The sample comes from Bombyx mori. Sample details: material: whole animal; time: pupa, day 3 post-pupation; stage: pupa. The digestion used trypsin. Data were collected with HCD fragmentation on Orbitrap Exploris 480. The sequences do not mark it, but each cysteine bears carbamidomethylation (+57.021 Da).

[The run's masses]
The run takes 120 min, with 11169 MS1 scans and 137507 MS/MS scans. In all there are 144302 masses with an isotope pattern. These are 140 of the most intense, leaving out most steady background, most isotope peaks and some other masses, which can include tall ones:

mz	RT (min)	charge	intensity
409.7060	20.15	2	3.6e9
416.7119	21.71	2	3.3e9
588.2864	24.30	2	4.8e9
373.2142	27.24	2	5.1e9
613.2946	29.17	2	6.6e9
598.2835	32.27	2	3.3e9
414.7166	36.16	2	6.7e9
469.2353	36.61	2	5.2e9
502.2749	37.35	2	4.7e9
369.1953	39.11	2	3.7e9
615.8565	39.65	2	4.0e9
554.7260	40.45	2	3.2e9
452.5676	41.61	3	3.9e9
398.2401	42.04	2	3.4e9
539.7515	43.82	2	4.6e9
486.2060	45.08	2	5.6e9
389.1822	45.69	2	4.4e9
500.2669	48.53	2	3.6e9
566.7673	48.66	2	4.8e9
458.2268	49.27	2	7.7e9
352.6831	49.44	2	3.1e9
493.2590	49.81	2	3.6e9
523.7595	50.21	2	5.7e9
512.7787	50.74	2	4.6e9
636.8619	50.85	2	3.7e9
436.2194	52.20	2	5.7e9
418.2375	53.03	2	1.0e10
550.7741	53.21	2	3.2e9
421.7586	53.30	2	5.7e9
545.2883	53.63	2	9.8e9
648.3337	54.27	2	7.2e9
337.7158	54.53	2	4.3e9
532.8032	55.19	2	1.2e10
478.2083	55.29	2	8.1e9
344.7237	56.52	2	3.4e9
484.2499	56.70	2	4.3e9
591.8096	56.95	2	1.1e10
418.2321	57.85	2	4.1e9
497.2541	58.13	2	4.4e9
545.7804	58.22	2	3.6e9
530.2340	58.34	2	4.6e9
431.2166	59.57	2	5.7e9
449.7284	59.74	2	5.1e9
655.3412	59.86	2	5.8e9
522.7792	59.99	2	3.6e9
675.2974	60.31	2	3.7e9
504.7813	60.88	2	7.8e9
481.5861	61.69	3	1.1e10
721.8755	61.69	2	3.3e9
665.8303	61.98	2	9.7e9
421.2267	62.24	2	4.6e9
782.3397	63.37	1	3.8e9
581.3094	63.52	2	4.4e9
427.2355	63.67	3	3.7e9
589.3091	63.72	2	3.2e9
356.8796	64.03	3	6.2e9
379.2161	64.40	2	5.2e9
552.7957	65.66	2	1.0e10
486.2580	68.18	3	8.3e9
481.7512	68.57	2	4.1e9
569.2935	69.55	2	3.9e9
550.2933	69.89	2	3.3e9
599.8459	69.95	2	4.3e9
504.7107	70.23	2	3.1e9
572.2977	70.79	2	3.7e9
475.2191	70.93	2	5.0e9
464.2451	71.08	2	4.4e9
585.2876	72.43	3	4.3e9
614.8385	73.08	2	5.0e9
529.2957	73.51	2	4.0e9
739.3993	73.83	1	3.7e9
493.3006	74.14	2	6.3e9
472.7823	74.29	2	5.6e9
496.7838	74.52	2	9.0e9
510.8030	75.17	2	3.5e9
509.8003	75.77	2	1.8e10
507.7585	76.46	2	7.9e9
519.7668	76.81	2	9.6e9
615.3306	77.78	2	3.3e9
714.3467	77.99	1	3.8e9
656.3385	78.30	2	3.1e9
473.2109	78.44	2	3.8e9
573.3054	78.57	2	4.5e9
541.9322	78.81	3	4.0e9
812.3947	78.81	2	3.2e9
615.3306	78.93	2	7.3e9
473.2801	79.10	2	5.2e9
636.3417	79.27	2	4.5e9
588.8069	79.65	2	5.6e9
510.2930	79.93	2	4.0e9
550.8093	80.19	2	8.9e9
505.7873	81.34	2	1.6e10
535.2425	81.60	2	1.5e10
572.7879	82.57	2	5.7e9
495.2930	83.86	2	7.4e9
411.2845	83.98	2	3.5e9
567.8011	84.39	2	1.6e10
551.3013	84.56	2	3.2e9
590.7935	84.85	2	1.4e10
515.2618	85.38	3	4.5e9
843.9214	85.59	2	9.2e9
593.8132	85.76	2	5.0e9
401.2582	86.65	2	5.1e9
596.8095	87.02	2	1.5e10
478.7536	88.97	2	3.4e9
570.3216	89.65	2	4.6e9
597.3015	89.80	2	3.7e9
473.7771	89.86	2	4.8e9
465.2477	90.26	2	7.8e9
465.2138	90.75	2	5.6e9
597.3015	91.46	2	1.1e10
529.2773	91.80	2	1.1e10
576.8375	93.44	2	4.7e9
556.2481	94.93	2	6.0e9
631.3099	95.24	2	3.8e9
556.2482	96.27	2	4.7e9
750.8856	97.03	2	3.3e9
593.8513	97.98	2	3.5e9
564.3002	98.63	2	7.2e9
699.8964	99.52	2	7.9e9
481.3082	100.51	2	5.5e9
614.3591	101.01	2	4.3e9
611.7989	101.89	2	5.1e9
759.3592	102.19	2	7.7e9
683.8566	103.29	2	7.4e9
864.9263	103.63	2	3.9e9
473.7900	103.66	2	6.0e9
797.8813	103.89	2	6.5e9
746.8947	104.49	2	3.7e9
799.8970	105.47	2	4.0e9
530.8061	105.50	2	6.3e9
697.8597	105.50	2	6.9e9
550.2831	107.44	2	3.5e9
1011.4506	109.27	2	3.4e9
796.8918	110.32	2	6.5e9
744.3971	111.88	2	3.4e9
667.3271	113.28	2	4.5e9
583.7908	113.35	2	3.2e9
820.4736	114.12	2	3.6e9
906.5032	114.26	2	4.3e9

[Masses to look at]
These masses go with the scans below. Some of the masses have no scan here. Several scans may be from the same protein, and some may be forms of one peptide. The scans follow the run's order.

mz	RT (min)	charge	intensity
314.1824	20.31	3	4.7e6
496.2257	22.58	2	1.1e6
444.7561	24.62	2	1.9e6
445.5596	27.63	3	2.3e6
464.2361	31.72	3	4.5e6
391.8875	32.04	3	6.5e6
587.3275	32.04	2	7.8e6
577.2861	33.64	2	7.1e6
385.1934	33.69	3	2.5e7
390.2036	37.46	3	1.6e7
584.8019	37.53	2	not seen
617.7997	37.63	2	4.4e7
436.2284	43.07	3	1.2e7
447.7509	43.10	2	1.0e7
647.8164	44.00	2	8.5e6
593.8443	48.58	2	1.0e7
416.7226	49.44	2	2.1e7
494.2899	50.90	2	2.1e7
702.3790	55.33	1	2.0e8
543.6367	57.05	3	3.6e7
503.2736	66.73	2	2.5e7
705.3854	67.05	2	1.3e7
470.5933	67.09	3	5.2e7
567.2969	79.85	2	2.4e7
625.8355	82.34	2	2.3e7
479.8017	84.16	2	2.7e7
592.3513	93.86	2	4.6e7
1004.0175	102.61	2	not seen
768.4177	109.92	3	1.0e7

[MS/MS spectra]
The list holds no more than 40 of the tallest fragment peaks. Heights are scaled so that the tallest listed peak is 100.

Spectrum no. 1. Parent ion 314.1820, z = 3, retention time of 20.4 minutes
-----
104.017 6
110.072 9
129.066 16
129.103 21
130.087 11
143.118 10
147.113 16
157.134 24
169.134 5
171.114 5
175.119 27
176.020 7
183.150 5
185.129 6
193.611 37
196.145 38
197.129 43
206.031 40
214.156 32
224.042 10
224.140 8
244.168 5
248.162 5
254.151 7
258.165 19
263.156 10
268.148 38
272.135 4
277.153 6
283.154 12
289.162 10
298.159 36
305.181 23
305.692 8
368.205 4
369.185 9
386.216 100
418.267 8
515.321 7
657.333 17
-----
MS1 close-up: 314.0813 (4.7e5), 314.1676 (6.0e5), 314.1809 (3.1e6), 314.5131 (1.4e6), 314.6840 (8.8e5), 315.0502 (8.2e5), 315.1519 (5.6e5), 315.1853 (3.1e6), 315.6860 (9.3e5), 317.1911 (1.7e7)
Assignments: 147.113 -> y1 +K | 657.333 -> y6 | 171.114 -> b2 +VA | 283.154 -> b6 2+ | 129.103 -> y1-H2O | 130.087 -> y1-NH3 | 143.118 -> a2 | 110.072 -> immonium H
Best candidate: VALSGHTQK
Probability correct: 90%
Runners-up: none in contention

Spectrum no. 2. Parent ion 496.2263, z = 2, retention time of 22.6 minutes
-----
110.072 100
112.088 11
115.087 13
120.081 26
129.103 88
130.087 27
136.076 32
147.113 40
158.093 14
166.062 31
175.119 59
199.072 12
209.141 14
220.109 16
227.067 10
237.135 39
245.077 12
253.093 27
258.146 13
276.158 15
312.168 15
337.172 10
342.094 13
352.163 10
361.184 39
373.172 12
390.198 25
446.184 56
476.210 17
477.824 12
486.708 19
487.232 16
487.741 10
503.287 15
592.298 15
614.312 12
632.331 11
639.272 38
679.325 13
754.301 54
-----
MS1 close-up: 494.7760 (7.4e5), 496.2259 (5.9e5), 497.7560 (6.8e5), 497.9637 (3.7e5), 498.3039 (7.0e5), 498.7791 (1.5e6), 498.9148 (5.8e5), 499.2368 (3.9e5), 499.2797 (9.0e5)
Assignments: 147.113 -> y1 +K | 276.158 -> y2 +E | 390.198 -> y3 +N | 503.287 -> y4 +L | 632.331 -> y5 +E | 129.103 -> y1-H2O | 130.087 -> y1-NH3 | 258.146 -> y2-H2O | 373.172 -> y3-NH3 | 227.067 -> b2-NH3 | 342.094 -> b3-NH3
Best candidate: QDDELNEK with an M+1 precursor
Probability correct: 98%
Runners-up: none in contention

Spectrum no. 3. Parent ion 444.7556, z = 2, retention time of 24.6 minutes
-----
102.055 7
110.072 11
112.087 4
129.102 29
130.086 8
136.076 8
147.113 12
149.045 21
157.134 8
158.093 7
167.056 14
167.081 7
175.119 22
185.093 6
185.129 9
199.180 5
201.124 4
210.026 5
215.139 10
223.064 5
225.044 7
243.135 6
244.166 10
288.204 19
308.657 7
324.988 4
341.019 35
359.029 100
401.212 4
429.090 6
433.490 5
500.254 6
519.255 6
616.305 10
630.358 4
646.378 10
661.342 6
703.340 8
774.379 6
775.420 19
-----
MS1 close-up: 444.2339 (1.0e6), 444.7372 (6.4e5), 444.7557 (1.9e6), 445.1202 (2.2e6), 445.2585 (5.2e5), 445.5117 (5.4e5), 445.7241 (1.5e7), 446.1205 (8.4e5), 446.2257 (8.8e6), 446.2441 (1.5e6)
Assignments: 147.113 -> y1 +K | 646.378 -> y5 | 775.420 -> y6 +E | 243.135 -> b2 +IE | 129.102 -> y1-H2O | 130.086 -> y1-NH3 | 215.139 -> a2 | 102.055 -> immonium E
Best candidate: IEEEKLK
Probability correct: 90%
Runners-up: none in contention

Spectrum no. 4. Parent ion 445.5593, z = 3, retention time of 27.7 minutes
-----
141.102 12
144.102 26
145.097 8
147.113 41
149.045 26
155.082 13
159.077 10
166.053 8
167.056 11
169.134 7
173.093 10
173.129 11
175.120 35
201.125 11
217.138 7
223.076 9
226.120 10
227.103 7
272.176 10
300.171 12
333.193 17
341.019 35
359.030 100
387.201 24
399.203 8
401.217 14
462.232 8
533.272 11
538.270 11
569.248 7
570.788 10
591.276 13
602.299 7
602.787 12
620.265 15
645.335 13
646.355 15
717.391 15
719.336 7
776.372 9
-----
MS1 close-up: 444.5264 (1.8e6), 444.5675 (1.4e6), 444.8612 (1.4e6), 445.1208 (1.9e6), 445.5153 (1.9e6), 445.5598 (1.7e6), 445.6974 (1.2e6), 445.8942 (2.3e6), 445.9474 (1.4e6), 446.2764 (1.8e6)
Assignments: 147.113 -> y1 +K | 646.355 -> y5-H2O | 602.299 -> y10-H2O 2+ | 602.787 -> y10-NH3 2+ | 538.270 -> b5-H2O
Best candidate: IQEANDKLM(ox)EK
Probability correct: 55%
Runners-up: TKTREQWEEK 5%

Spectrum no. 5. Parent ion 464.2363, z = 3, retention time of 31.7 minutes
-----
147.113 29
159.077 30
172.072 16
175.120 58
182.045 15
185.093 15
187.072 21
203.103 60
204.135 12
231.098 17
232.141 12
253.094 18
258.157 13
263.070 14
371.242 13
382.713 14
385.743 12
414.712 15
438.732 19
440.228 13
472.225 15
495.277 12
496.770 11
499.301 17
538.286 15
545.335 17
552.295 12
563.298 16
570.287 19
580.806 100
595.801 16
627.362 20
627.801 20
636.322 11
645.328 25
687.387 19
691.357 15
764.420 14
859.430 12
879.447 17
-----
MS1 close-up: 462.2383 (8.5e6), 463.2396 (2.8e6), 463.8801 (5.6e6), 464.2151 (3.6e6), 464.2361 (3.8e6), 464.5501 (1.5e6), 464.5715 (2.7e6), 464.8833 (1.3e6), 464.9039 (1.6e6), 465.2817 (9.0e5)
Assignments: 175.120 -> y1 +R | 438.732 -> y7 2+ | 495.277 -> y8 2+ +L | 552.295 -> y9 2+ +N | 580.806 -> y10 2+ +G | 645.328 -> y11 2+ +E | 231.098 -> b2 +TE | 859.430 -> y7-NH3 | 636.322 -> y11-H2O 2+ | 203.103 -> a2
Best candidate: TEGNLTVESERR
Probability correct: 99%
Runners-up: none in contention

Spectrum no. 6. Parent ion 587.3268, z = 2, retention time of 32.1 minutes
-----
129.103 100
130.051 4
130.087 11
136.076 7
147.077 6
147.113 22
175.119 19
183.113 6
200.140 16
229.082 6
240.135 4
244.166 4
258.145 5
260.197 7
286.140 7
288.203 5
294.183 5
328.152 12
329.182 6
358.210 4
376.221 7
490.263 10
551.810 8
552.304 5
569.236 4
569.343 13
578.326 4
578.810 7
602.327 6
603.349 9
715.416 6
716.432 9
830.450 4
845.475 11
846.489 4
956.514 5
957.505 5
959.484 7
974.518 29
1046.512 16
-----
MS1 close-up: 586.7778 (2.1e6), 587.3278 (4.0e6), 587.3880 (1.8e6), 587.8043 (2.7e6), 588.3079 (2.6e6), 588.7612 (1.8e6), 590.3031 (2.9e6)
Assignments: 147.113 -> y1 +K | 376.221 -> y3 +TQ | 490.263 -> y4 +N | 603.349 -> y5 +L | 716.432 -> y6 +L | 845.475 -> y7 +E | 974.518 -> y8 +E | 551.810 -> y9 2+ +K | 200.140 -> b2 +AK | 329.182 -> b3 +E | 129.103 -> y1-H2O | 130.087 -> y1-NH3 | 258.145 -> y2-NH3 | 358.210 -> y3-H2O | 956.514 -> y8-H2O | 183.113 -> b2-NH3 | 578.326 -> precursor-H2O 2+ | 578.810 -> precursor-NH3 2+
Best candidate: AKEELLNTQK
Probability correct: 99%
Runners-up: none in contention

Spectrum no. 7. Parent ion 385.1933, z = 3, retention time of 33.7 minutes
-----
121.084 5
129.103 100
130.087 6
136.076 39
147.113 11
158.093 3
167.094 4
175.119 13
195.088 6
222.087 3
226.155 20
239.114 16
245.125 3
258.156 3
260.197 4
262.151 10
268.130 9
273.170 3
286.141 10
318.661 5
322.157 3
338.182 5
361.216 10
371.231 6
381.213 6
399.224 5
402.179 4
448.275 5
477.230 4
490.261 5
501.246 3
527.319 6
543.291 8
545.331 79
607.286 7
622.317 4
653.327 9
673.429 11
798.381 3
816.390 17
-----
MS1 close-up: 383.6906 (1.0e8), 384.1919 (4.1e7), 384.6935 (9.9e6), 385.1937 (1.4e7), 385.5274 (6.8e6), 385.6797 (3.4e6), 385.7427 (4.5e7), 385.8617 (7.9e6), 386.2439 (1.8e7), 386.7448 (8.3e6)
Assignments: 175.119 -> y1 +R | 262.151 -> y2 +S | 361.216 -> y3 +V | 490.261 -> y4 +E | 653.327 -> y5 +Y | 816.390 -> y6 +Y | 477.230 -> y7 2+ +H | 338.182 -> b3 +VTH | 501.246 -> b4 +Y | 158.093 -> y1-NH3 | 245.125 -> y2-NH3 | 798.381 -> y6-H2O | 402.179 -> internal THY | 136.076 -> immonium Y
Best candidate: VTHYYEVSR
Probability correct: 99%
Runners-up: none in contention

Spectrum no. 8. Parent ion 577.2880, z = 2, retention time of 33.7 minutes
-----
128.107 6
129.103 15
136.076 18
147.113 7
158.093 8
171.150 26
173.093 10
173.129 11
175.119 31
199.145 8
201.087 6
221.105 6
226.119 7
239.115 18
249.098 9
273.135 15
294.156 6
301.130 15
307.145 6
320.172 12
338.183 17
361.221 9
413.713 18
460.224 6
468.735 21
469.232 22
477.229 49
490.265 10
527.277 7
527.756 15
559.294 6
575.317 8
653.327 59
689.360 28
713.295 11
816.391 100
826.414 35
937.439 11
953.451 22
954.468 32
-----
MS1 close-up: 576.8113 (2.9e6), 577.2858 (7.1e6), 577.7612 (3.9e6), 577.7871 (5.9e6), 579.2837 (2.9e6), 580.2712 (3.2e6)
The same neutral mass as scan 7, in a different charge state and at about the same time. Recurring here: scan 7's b3, y1, y3, y4, y5, y6 and y7 2+.
Assignments: 175.119 -> y1 +R | 361.221 -> y3 +VS | 490.265 -> y4 +E | 653.327 -> y5 +Y | 816.391 -> y6 +Y | 953.451 -> y7 +H | 477.229 -> y7 2+ | 527.756 -> y8 2+ +T | 338.183 -> b3 +VTH | 158.093 -> y1-NH3 | 320.172 -> b3-H2O | 173.129 -> a2 | 221.105 -> internal TH-H2O | 239.115 -> internal TH | 273.135 -> internal HY-CO | 301.130 -> internal HY | 136.076 -> immonium Y
Best candidate: VTHYYEVSR
Probability correct: 99%
Runners-up: none in contention

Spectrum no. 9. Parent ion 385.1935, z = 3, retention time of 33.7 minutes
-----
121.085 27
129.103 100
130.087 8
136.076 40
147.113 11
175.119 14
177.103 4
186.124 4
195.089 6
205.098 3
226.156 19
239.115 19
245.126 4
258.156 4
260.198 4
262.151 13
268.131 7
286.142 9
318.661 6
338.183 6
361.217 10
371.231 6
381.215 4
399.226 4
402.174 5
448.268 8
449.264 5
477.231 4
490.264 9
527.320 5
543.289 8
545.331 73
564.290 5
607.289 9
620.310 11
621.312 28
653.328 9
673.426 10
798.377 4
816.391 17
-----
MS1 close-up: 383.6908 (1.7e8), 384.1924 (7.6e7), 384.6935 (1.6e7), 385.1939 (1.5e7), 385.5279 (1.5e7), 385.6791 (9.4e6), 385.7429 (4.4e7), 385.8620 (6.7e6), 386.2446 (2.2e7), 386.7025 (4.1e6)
Same precursor as scan 7 and at about the same time. Recurring here: that scan's b3, y1, y2, y3, y4, y5, y6 and y7 2+.
Assignments: 175.119 -> y1 +R | 262.151 -> y2 +S | 361.217 -> y3 +V | 490.264 -> y4 +E | 653.328 -> y5 +Y | 816.391 -> y6 +Y | 477.231 -> y7 2+ +H | 338.183 -> b3 +VTH | 245.126 -> y2-NH3 | 798.377 -> y6-H2O | 136.076 -> immonium Y
Best candidate: VTHYYEVSR
Probability correct: 99%
Runners-up: none in contention

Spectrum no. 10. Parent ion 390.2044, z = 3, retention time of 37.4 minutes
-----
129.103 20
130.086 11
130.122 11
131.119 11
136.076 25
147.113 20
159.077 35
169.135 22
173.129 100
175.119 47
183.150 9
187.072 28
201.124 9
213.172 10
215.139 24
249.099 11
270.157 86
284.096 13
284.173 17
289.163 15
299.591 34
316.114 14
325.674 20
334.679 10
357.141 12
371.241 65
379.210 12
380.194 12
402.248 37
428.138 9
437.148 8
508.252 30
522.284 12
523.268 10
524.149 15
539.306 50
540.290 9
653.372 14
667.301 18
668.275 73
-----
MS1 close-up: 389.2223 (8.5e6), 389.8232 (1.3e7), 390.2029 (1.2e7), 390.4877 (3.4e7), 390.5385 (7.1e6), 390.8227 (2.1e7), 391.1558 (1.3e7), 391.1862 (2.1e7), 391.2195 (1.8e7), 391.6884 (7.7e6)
Assignments: 147.113 -> y1 +K | 284.173 -> y2 +H | 540.290 -> y4 +QQ | 653.372 -> y5 +I | 201.124 -> b2 +SL | 129.103 -> y1-H2O | 130.086 -> y1-NH3 | 523.268 -> y4-NH3 | 173.129 -> a2
Best candidate: SLDAEIQQHK
Probability correct: 99%
Runners-up: none in contention

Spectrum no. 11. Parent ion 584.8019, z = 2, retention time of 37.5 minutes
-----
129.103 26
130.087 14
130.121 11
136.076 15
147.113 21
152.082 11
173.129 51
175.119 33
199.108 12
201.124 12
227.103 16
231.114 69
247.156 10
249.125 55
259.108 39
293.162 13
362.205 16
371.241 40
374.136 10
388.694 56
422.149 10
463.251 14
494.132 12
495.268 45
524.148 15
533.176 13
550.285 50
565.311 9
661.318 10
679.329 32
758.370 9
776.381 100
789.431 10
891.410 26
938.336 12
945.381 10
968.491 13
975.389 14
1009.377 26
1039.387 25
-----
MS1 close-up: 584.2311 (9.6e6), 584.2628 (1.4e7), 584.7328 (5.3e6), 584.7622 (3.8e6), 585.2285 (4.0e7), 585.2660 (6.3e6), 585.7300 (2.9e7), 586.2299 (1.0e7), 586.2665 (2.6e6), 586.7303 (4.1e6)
Assignments: 147.113 -> y1 +K | 968.491 -> y8 | 201.124 -> b2 +SL | 129.103 -> y1-H2O | 130.087 -> y1-NH3 | 173.129 -> a2
Best candidate: SLDAEIQQHK
Probability correct: 60%
Runners-up: none in contention
Probably co-isolated: EFDPESTGGTK/2 at m/z 584.26, with 362.205 -> y4 | 463.251 -> y5 | 550.285 -> y6 | 679.329 -> y7 | 776.381 -> y8 | 891.410 -> y9

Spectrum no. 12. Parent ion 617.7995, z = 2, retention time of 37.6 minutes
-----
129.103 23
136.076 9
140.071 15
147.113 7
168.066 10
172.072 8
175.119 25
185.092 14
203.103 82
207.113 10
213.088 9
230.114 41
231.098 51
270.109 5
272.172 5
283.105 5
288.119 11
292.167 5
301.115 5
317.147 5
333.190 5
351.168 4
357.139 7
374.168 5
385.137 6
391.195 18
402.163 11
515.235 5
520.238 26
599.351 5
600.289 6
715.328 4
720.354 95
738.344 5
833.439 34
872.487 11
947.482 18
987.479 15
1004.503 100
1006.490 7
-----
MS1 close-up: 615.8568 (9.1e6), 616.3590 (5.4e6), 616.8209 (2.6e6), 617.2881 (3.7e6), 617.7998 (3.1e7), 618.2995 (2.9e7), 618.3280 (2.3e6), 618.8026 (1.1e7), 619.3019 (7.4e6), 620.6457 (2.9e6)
Assignments: 175.119 -> y1 +R | 391.195 -> y3 +SE | 520.238 -> y4 +E | 720.354 -> y6 +TV | 833.439 -> y7 +L | 947.482 -> y8 +N | 1004.503 -> y9 +G | 231.098 -> b2 +TE | 288.119 -> b3 +G | 402.163 -> b4 +N | 374.168 -> y3-NH3 | 987.479 -> y9-NH3 | 213.088 -> b2-H2O | 270.109 -> b3-H2O | 385.137 -> b4-NH3 | 203.103 -> a2 | 172.072 -> internal GN | 283.105 -> internal EGN-H2O | 301.115 -> internal EGN
Best candidate: TEGNLTVESER
Probability correct: 99%
Runners-up: none in contention

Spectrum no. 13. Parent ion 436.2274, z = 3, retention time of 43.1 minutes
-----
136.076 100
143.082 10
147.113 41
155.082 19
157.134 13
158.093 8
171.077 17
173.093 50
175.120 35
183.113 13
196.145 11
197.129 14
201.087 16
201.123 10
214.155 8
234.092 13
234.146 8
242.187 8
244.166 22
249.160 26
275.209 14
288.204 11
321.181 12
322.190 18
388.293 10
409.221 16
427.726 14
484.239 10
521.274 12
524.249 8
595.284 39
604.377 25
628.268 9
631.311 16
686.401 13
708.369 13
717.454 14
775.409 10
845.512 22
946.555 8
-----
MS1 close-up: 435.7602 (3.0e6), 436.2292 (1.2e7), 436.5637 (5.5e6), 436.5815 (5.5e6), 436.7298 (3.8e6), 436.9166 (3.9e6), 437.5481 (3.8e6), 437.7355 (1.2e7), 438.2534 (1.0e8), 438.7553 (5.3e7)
Assignments: 147.113 -> y1 +K | 275.209 -> y2 +K | 388.293 -> y3 +L | 717.454 -> y6 +LSE | 845.512 -> y8 +GA | 946.555 -> y9 +T | 201.087 -> b2 +AE | 173.093 -> a2
Best candidate: AECTGALSELKK
Probability correct: 99%
Runners-up: none in contention

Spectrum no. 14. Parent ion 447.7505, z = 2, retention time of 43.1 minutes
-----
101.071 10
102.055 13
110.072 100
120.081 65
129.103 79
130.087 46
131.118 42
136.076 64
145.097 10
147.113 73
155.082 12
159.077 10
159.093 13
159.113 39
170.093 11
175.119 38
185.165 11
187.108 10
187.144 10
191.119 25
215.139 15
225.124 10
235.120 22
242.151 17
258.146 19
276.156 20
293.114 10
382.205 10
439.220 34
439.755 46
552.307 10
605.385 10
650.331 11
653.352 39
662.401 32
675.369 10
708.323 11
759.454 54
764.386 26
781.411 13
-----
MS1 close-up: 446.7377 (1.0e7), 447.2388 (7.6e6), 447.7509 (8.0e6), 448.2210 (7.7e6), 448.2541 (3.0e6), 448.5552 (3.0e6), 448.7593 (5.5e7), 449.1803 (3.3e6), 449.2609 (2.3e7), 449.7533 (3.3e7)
Assignments: 147.113 -> y1 +K | 276.156 -> y2 +E | 439.220 -> y3 +Y | 552.307 -> y4 +L | 653.352 -> y5 +T | 781.411 -> y6 +Q | 242.151 -> b2 +LQ | 129.103 -> y1-H2O | 130.087 -> y1-NH3 | 258.146 -> y2-H2O | 764.386 -> y6-NH3 | 382.205 -> y6-H2O 2+ | 225.124 -> b2-NH3 | 101.071 -> immonium Q | 102.055 -> immonium E | 136.076 -> immonium Y
Best candidate: LQTLYEK
Probability correct: 99%
Runners-up: none in contention

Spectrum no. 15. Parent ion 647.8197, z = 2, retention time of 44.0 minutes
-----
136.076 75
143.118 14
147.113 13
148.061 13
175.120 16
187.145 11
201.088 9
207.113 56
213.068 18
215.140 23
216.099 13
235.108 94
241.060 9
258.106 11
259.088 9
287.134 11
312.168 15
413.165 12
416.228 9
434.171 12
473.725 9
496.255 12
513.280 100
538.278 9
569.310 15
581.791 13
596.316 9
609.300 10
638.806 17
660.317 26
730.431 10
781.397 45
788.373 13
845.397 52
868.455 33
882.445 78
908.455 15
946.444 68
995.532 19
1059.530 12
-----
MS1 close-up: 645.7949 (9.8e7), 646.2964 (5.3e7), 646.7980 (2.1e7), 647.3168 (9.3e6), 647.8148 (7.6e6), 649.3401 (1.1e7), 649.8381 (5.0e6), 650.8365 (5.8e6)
Assignments: 175.120 -> y1 +R | 416.228 -> y4 +PGS | 513.280 -> y5 +P | 660.317 -> y6 +M(ox) | 788.373 -> y7 +Q | 845.397 -> y8 +G | 946.444 -> y9 +T | 473.725 -> y9 2+ | 1059.530 -> y10 +I | 235.108 -> b2 +YA | 496.255 -> y5-NH3 | 596.316 -> y6-CH4SO | 781.397 -> y8-CH4SO | 882.445 -> y9-CH4SO | 995.532 -> y10-CH4SO | 207.113 -> a2 | 638.806 -> precursor-NH3 2+ | 187.145 -> internal IT-CO | 215.140 -> internal IT | 287.134 -> internal TGQ | 434.171 -> internal TGQM(ox) | 136.076 -> immonium Y
Best candidate: YAITGQM(ox)PPGSR with an M+1 precursor
Probability correct: 99%
Runners-up: none in contention

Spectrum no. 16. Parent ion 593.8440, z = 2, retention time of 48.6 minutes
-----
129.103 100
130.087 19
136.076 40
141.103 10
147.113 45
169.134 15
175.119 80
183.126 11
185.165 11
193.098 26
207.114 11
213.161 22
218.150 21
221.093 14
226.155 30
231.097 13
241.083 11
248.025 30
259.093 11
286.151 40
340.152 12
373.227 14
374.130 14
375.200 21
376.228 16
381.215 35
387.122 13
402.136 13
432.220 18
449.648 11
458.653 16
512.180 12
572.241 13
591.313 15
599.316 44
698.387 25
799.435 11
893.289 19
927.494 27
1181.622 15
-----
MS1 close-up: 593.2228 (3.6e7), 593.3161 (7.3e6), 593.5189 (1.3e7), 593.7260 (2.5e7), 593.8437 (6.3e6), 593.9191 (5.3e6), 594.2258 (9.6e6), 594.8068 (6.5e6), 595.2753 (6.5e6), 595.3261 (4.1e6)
Assignments: 147.113 -> y1 +K | 698.387 -> b6 | 799.435 -> b7 +T | 927.494 -> b8 +Q | 129.103 -> y1-H2O | 130.087 -> y1-NH3
Best candidate: RIVDVDTQIK
Probability correct: 80%
Runners-up: none in contention

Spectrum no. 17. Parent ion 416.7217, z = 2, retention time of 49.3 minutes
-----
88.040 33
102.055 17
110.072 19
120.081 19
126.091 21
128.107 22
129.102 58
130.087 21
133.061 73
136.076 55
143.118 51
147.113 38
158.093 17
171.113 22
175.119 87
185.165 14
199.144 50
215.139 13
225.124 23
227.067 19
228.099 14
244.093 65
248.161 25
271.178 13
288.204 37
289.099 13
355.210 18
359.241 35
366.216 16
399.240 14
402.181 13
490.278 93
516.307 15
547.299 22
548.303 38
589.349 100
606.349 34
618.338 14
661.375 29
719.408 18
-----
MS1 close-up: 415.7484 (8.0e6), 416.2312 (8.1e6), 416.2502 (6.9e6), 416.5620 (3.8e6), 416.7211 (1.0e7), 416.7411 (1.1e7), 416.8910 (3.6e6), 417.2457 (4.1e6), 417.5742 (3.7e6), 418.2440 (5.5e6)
Assignments: 147.113 -> y1 +K | 490.278 -> y4 +ETL | 589.349 -> y5 +V | 244.093 -> b2 +NE | 129.102 -> y1-H2O | 130.087 -> y1-NH3 | 227.067 -> b2-NH3 | 102.055 -> immonium E
Best candidate: NEVETLK
Probability correct: 45%
Runners-up: none in contention

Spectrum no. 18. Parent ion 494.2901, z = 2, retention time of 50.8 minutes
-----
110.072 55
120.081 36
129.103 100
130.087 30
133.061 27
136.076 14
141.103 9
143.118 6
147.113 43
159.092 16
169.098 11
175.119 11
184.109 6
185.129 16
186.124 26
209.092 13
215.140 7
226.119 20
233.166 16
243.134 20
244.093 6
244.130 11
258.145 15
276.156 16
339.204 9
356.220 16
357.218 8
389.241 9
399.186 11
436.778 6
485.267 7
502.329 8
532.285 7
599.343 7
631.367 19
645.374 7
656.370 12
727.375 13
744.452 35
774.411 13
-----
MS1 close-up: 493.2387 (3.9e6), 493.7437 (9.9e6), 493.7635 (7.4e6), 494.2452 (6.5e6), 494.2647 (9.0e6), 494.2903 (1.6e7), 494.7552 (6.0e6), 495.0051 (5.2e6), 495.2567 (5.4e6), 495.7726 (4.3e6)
Assignments: 147.113 -> y1 +K | 276.156 -> y2 +E | 389.241 -> y3 +I | 502.329 -> y4 +L | 631.367 -> y5 +E | 744.452 -> y6 +L | 436.778 -> y7 2+ +K | 244.130 -> b2 +DK | 357.218 -> b3 +L | 599.343 -> b5 +EL | 129.103 -> y1-H2O | 130.087 -> y1-NH3 | 258.145 -> y2-H2O | 226.119 -> b2-H2O | 339.204 -> b3-H2O | 356.220 -> internal LEL
Best candidate: DKLELIEK
Probability correct: 99%
Runners-up: none in contention

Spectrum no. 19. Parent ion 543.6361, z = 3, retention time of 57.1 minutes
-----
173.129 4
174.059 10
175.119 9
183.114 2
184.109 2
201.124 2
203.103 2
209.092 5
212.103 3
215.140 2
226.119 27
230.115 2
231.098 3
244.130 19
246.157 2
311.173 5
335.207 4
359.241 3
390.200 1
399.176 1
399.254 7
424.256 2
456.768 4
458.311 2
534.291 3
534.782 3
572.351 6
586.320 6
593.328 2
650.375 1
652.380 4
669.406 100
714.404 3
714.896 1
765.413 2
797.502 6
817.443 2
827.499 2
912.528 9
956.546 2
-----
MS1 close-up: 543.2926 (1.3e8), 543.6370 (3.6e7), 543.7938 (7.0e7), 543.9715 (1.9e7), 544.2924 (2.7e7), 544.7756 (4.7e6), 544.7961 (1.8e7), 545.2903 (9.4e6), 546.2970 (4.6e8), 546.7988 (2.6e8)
Assignments: 390.200 -> y3 +NEK | 586.320 -> y5 +PV | 714.404 -> y6 +K | 827.499 -> y7 +L | 956.546 -> y8 +E | 593.328 -> y10 2+ +TQ | 201.124 -> b2 +VT | 534.291 -> y9-NH3 2+ | 183.114 -> b2-H2O | 173.129 -> a2
Best candidate: VTELTQELKPVNEK with an M+1 precursor
Probability correct: 90%
Runners-up: none in contention

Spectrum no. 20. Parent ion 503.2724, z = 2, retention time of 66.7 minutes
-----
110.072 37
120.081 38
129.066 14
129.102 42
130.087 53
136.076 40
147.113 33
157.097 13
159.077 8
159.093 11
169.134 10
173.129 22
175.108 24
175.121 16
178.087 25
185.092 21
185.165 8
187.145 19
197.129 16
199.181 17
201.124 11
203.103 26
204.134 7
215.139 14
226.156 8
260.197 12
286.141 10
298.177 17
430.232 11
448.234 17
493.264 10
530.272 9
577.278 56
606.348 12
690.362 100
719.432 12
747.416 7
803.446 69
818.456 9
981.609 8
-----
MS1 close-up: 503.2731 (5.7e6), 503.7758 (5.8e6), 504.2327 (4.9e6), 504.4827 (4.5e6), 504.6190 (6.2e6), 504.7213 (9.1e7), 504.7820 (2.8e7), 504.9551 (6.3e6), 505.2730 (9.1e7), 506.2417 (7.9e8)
Assignments: 175.121 -> y1 +R | 448.234 -> y3 +CL | 577.278 -> y4 +E | 690.362 -> y5 +I | 803.446 -> y6 +I | 203.103 -> b2 +TT | 185.092 -> b2-H2O | 298.177 -> b3-H2O | 175.108 -> a2
Best candidate: TTIIECLR
Probability correct: 99%
Runners-up: none in contention

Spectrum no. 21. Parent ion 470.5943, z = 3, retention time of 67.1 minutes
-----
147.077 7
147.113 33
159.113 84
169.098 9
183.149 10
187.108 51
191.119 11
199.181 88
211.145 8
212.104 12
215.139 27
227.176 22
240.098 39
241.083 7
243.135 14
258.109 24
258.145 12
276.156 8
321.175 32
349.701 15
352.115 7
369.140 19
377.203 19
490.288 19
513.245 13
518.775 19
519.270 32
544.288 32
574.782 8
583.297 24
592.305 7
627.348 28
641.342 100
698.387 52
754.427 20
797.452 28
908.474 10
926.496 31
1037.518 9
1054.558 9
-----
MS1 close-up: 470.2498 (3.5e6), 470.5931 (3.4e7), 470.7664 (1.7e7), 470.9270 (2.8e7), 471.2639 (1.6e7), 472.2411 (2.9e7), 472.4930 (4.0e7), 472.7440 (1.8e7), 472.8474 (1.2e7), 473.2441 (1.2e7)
Assignments: 147.113 -> y1 +K | 276.156 -> y2 +E | 377.203 -> y3 +T | 490.288 -> y4 +L | 627.348 -> y5 +H | 698.387 -> y6 +A | 797.452 -> y7 +V | 926.496 -> y8 +E | 1054.558 -> y9 +Q | 592.305 -> y10 2+ +E | 227.176 -> b2 +LL | 258.145 -> y2-H2O | 1037.518 -> y9-NH3 | 518.775 -> y9-H2O 2+ | 519.270 -> y9-NH3 2+ | 583.297 -> y10-H2O 2+ | 199.181 -> a2 | 215.139 -> internal LT | 240.098 -> internal EQ-H2O | 243.135 -> internal LE | 258.109 -> internal EQ
Best candidate: LLEQEVAHLTEK
Probability correct: 99%
Runners-up: none in contention

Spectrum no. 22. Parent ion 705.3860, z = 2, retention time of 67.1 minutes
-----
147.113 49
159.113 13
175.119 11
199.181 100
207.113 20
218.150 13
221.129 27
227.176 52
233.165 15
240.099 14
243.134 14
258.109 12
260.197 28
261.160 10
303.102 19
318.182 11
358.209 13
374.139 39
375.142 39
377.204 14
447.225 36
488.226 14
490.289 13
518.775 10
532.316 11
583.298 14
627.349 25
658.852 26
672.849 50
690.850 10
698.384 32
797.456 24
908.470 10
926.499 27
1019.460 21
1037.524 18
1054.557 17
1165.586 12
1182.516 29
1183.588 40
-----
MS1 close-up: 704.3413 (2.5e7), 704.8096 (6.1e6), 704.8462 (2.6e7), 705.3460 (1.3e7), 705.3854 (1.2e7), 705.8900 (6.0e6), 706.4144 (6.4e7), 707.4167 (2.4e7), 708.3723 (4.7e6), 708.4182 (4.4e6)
Same neutral mass as scan 21, in a different charge state and at about the same time. Shared peaks include scan 21's y1, y3, y4, y5, y6, y7, y8 and y9.
Assignments: 147.113 -> y1 +K | 377.204 -> y3 +TE | 490.289 -> y4 +L | 627.349 -> y5 +H | 698.384 -> y6 +A | 797.456 -> y7 +V | 926.499 -> y8 +E | 1054.557 -> y9 +Q | 227.176 -> b2 +LL | 1037.524 -> y9-NH3 | 518.775 -> y9-H2O 2+ | 1165.586 -> y10-H2O | 583.298 -> y10-H2O 2+ | 199.181 -> a2 | 240.099 -> internal EQ-H2O | 243.134 -> internal LE | 258.109 -> internal EQ
Best candidate: LLEQEVAHLTEK
Probability correct: 99%
Runners-up: none in contention

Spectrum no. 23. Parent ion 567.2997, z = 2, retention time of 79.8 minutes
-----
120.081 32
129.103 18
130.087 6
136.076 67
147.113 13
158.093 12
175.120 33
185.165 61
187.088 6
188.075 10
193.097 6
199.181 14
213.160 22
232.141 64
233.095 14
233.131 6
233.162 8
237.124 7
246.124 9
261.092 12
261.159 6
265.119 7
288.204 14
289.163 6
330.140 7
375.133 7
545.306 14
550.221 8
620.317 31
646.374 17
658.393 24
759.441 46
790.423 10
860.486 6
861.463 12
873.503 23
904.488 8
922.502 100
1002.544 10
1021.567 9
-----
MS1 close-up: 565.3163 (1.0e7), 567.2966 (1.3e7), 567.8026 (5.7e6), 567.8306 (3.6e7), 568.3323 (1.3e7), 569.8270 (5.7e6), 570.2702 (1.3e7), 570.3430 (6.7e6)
Assignments: 175.120 -> y1 +R | 288.204 -> y2 +I | 646.374 -> y5 +NMI | 873.503 -> y7 +NI | 1002.544 -> y8 +E | 261.092 -> b2 +ME | 375.133 -> b3 +N | 158.093 -> y1-NH3 | 233.095 -> a2
Best candidate: MENINMIIR
Probability correct: 90%
Runners-up: none in contention

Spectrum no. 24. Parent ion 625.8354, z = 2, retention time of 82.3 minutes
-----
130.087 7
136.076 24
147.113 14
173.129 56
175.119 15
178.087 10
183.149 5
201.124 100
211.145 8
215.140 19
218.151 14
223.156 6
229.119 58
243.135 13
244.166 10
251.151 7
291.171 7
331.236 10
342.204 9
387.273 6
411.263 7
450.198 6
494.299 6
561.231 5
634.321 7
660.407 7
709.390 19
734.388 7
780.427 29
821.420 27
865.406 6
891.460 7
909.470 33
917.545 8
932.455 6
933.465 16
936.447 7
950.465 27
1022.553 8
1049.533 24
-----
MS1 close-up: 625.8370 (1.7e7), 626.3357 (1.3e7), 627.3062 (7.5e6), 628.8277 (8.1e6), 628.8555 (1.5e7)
Assignments: 147.113 -> y1 +K | 218.151 -> y2 +A | 331.236 -> y3 +I | 494.299 -> y4 +Y | 709.390 -> y7 +GSA | 780.427 -> y8 +A | 909.470 -> y9 +E | 1022.553 -> y10 +I | 229.119 -> b2 +DL | 342.204 -> b3 +I | 130.087 -> y1-NH3 | 891.460 -> y9-H2O | 201.124 -> a2 | 215.140 -> internal IE-CO | 243.135 -> internal IE | 136.076 -> immonium Y
Best candidate: DLIEAGSAYIAK
Probability correct: 99%
Runners-up: none in contention
Probably co-isolated: SIVESTMDVIR/2 at m/z 625.33, with 175.119 -> y1 | 387.273 -> y3 | 734.388 -> y6 | 821.420 -> y7 | 950.465 -> y8 | 1049.533 -> y9

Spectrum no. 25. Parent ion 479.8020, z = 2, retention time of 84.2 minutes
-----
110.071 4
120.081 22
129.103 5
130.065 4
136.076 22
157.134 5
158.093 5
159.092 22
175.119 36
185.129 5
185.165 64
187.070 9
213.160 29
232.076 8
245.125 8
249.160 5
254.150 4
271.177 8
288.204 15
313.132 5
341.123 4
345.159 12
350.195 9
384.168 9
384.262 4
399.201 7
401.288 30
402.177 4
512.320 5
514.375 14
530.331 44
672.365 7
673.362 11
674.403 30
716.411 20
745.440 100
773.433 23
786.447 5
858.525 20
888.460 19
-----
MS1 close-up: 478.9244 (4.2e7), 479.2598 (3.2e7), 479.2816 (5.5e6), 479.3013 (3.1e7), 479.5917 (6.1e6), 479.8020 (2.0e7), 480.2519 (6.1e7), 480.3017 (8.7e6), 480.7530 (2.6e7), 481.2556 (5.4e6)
Assignments: 175.119 -> y1 +R | 288.204 -> y2 +I | 401.288 -> y3 +I | 514.375 -> y4 +L | 674.403 -> y5 +C | 745.440 -> y6 +A | 858.525 -> y7 +L | 213.160 -> b2 +VL | 158.093 -> y1-NH3 | 271.177 -> y2-NH3 | 384.262 -> y3-NH3 | 185.165 -> a2 | 157.134 -> internal LA-CO | 185.129 -> internal LA | 232.076 -> internal AC | 345.159 -> internal LAC
Best candidate: VLACLIIR with an M+1 precursor
Probability correct: 99%
Runners-up: none in contention

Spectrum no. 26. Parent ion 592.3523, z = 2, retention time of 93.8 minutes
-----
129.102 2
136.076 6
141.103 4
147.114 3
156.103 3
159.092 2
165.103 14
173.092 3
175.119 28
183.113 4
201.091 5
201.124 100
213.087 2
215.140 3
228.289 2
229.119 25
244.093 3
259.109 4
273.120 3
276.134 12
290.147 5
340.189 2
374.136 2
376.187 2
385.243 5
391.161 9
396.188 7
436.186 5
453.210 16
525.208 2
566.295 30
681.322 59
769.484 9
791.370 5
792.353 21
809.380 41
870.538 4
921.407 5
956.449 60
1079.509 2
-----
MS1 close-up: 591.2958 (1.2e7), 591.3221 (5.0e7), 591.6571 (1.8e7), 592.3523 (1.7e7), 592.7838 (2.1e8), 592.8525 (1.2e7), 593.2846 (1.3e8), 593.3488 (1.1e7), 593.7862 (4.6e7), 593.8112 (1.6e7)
Assignments: 147.114 -> y1 +K | 769.484 -> y7 | 385.243 -> y7 2+ | 870.538 -> y8 +T | 201.091 -> b2 +EA | 129.102 -> y1-H2O | 173.092 -> a2
Best candidate: EAITPLEVALK
Probability correct: 90%
Runners-up: none in contention
Probably co-isolated: DIFQDIYDR/2 at m/z 592.78, with 175.119 -> y1 | 229.119 -> b2 | 290.147 -> y2 | 376.187 -> b3 | 453.210 -> y3 | 566.295 -> y4 | 681.322 -> y5 | 809.380 -> y6 | 956.449 -> y7

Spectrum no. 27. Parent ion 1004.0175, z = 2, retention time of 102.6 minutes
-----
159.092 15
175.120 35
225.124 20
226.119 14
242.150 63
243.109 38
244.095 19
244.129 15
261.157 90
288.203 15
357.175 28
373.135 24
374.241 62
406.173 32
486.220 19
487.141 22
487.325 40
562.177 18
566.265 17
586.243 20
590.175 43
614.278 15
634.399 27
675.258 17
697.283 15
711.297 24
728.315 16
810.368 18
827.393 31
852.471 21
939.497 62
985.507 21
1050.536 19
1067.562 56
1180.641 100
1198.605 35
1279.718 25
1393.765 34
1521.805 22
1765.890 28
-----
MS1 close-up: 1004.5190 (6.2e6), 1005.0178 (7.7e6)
Assignments: 261.157 -> y2 +NK | 374.241 -> y3 +I | 487.325 -> y4 +I | 634.399 -> y5 +F | 852.471 -> y7 +SM | 939.497 -> y8 +S | 1067.562 -> y9 +Q | 1180.641 -> y10 +L | 1279.718 -> y11 +V | 1393.765 -> y12 +N | 1521.805 -> y13 +Q | 1765.890 -> y15 +DE | 242.150 -> b2 +LQ | 357.175 -> b3 +D | 486.220 -> b4 +E | 614.278 -> b5 +Q | 728.315 -> b6 +N | 827.393 -> b7 +V | 244.129 -> y2-NH3 | 225.124 -> b2-NH3 | 711.297 -> b6-NH3 | 810.368 -> b7-NH3 | 1050.536 -> b9-H2O | 243.109 -> internal QN | 244.095 -> internal QD | 373.135 -> internal QDE
Best candidate: LQDEQNVLQSSMFIINK
Probability correct: 99%
Runners-up: none in contention

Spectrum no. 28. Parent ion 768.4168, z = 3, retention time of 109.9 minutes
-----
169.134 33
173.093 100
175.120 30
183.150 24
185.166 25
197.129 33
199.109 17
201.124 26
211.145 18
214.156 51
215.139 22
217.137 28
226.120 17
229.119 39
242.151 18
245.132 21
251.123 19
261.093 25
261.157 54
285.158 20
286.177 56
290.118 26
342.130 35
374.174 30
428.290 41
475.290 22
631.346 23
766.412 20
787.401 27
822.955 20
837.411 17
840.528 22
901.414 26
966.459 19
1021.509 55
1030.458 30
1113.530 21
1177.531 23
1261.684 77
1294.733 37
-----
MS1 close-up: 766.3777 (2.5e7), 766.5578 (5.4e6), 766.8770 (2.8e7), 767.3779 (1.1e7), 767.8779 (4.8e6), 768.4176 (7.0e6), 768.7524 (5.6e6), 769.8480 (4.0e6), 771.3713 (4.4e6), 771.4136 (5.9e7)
Assignments: 261.157 -> y2 +NK | 475.290 -> y4 +TI | 1261.684 -> y11 | 631.346 -> y11 2+ | 766.412 -> y14 2+ +GNV | 822.955 -> y15 2+ +L | 173.093 -> b2 +TA | 286.177 -> b3 +L | 285.158 -> internal LGN | 374.174 -> internal LME
Best candidate: TALMELLGNVPEKDFAVTINK
Probability correct: 90%
Runners-up: none in contention

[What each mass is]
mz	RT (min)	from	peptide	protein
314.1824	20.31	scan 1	VALSGHTQK	DNA repair protein RAD50 (A0A8R2LWW5)
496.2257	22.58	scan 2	QDDELNEK with an M+1 precursor	DNA repair protein RAD50 (A0A8R2LWW5)
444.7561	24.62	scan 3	IEEEKLK	DNA repair protein RAD50 (A0A8R2LWW5)
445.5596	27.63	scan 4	IQEANDKLM(ox)EK (uncertain)	DNA repair protein RAD50 (A0A8R2LWW5), if the peptide is right
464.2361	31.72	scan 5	TEGNLTVESERR	DNA repair protein RAD50 (A0A8R2LWW5)
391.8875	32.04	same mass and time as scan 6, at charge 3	AKEELLNTQK	DNA repair protein RAD50 (A0A8R2LWW5)
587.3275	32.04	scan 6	AKEELLNTQK	DNA repair protein RAD50 (A0A8R2LWW5)
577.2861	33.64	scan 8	VTHYYEVSR	DNA repair protein RAD50 (A0A8R2LWW5)
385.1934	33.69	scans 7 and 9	VTHYYEVSR	DNA repair protein RAD50 (A0A8R2LWW5)
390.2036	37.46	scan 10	SLDAEIQQHK	DNA repair protein RAD50 (A0A8R2LWW5)
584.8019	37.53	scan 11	SLDAEIQQHK (uncertain)	DNA repair protein RAD50 (A0A8R2LWW5), if the peptide is right
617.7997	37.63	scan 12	TEGNLTVESER	DNA repair protein RAD50 (A0A8R2LWW5)
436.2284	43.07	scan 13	AECTGALSELKK	DNA repair protein RAD50 (A0A8R2LWW5)
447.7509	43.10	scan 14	LQTLYEK	DNA repair protein RAD50 (A0A8R2LWW5)
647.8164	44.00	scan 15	YAITGQM(ox)PPGSR with an M+1 precursor	DNA repair protein RAD50 (A0A8R2LWW5)
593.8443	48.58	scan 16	RIVDVDTQIK (uncertain)	DNA repair protein RAD50 (A0A8R2LWW5), if the peptide is right
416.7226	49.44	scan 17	NEVETLK (only a guess)	DNA repair protein RAD50 (A0A8R2LWW5), if the peptide is right
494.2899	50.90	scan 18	DKLELIEK	DNA repair protein RAD50 (A0A8R2LWW5)
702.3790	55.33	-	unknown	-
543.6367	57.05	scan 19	VTELTQELKPVNEK with an M+1 precursor	DNA repair protein RAD50 (A0A8R2LWW5)
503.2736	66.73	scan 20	TTIIECLR	DNA repair protein RAD50 (A0A8R2LWW5)
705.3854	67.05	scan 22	LLEQEVAHLTEK	DNA repair protein RAD50 (A0A8R2LWW5)
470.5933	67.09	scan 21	LLEQEVAHLTEK	DNA repair protein RAD50 (A0A8R2LWW5)
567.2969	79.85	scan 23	MENINMIIR	DNA repair protein RAD50 (A0A8R2LWW5)
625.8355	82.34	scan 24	DLIEAGSAYIAK	DNA repair protein RAD50 (A0A8R2LWW5)
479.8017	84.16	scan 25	VLACLIIR with an M+1 precursor	DNA repair protein RAD50 (A0A8R2LWW5)
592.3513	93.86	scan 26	EAITPLEVALK	DNA repair protein RAD50 (A0A8R2LWW5)
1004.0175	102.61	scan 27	LQDEQNVLQSSMFIINK	DNA repair protein RAD50 (A0A8R2LWW5)
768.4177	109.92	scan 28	TALMELLGNVPEKDFAVTINK	DNA repair protein RAD50 (A0A8R2LWW5)

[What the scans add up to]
- Scans 1, 2, 3, 5, 6, 7, 8, 9, 10, 12, 13, 14, 15, 18, 19, 20, 21, 22, 23, 24, 25, 26, 27 and 28: 21 peptides of DNA repair protein RAD50 (A0A8R2LWW5). These scans cover residues 43-62, 207-218, 243-256, 286-292, 435-443, 473-480, 562-582, 656-672, 862-868, 872-881, 912-922, 937-948, 958-967, 1039-1046, 1073-1084, 1141-1149, 1168-1179, 1206-1213 and 1282-1290 of its 1304 residues. Scans 4, 11, 16 and 17 may belong here too.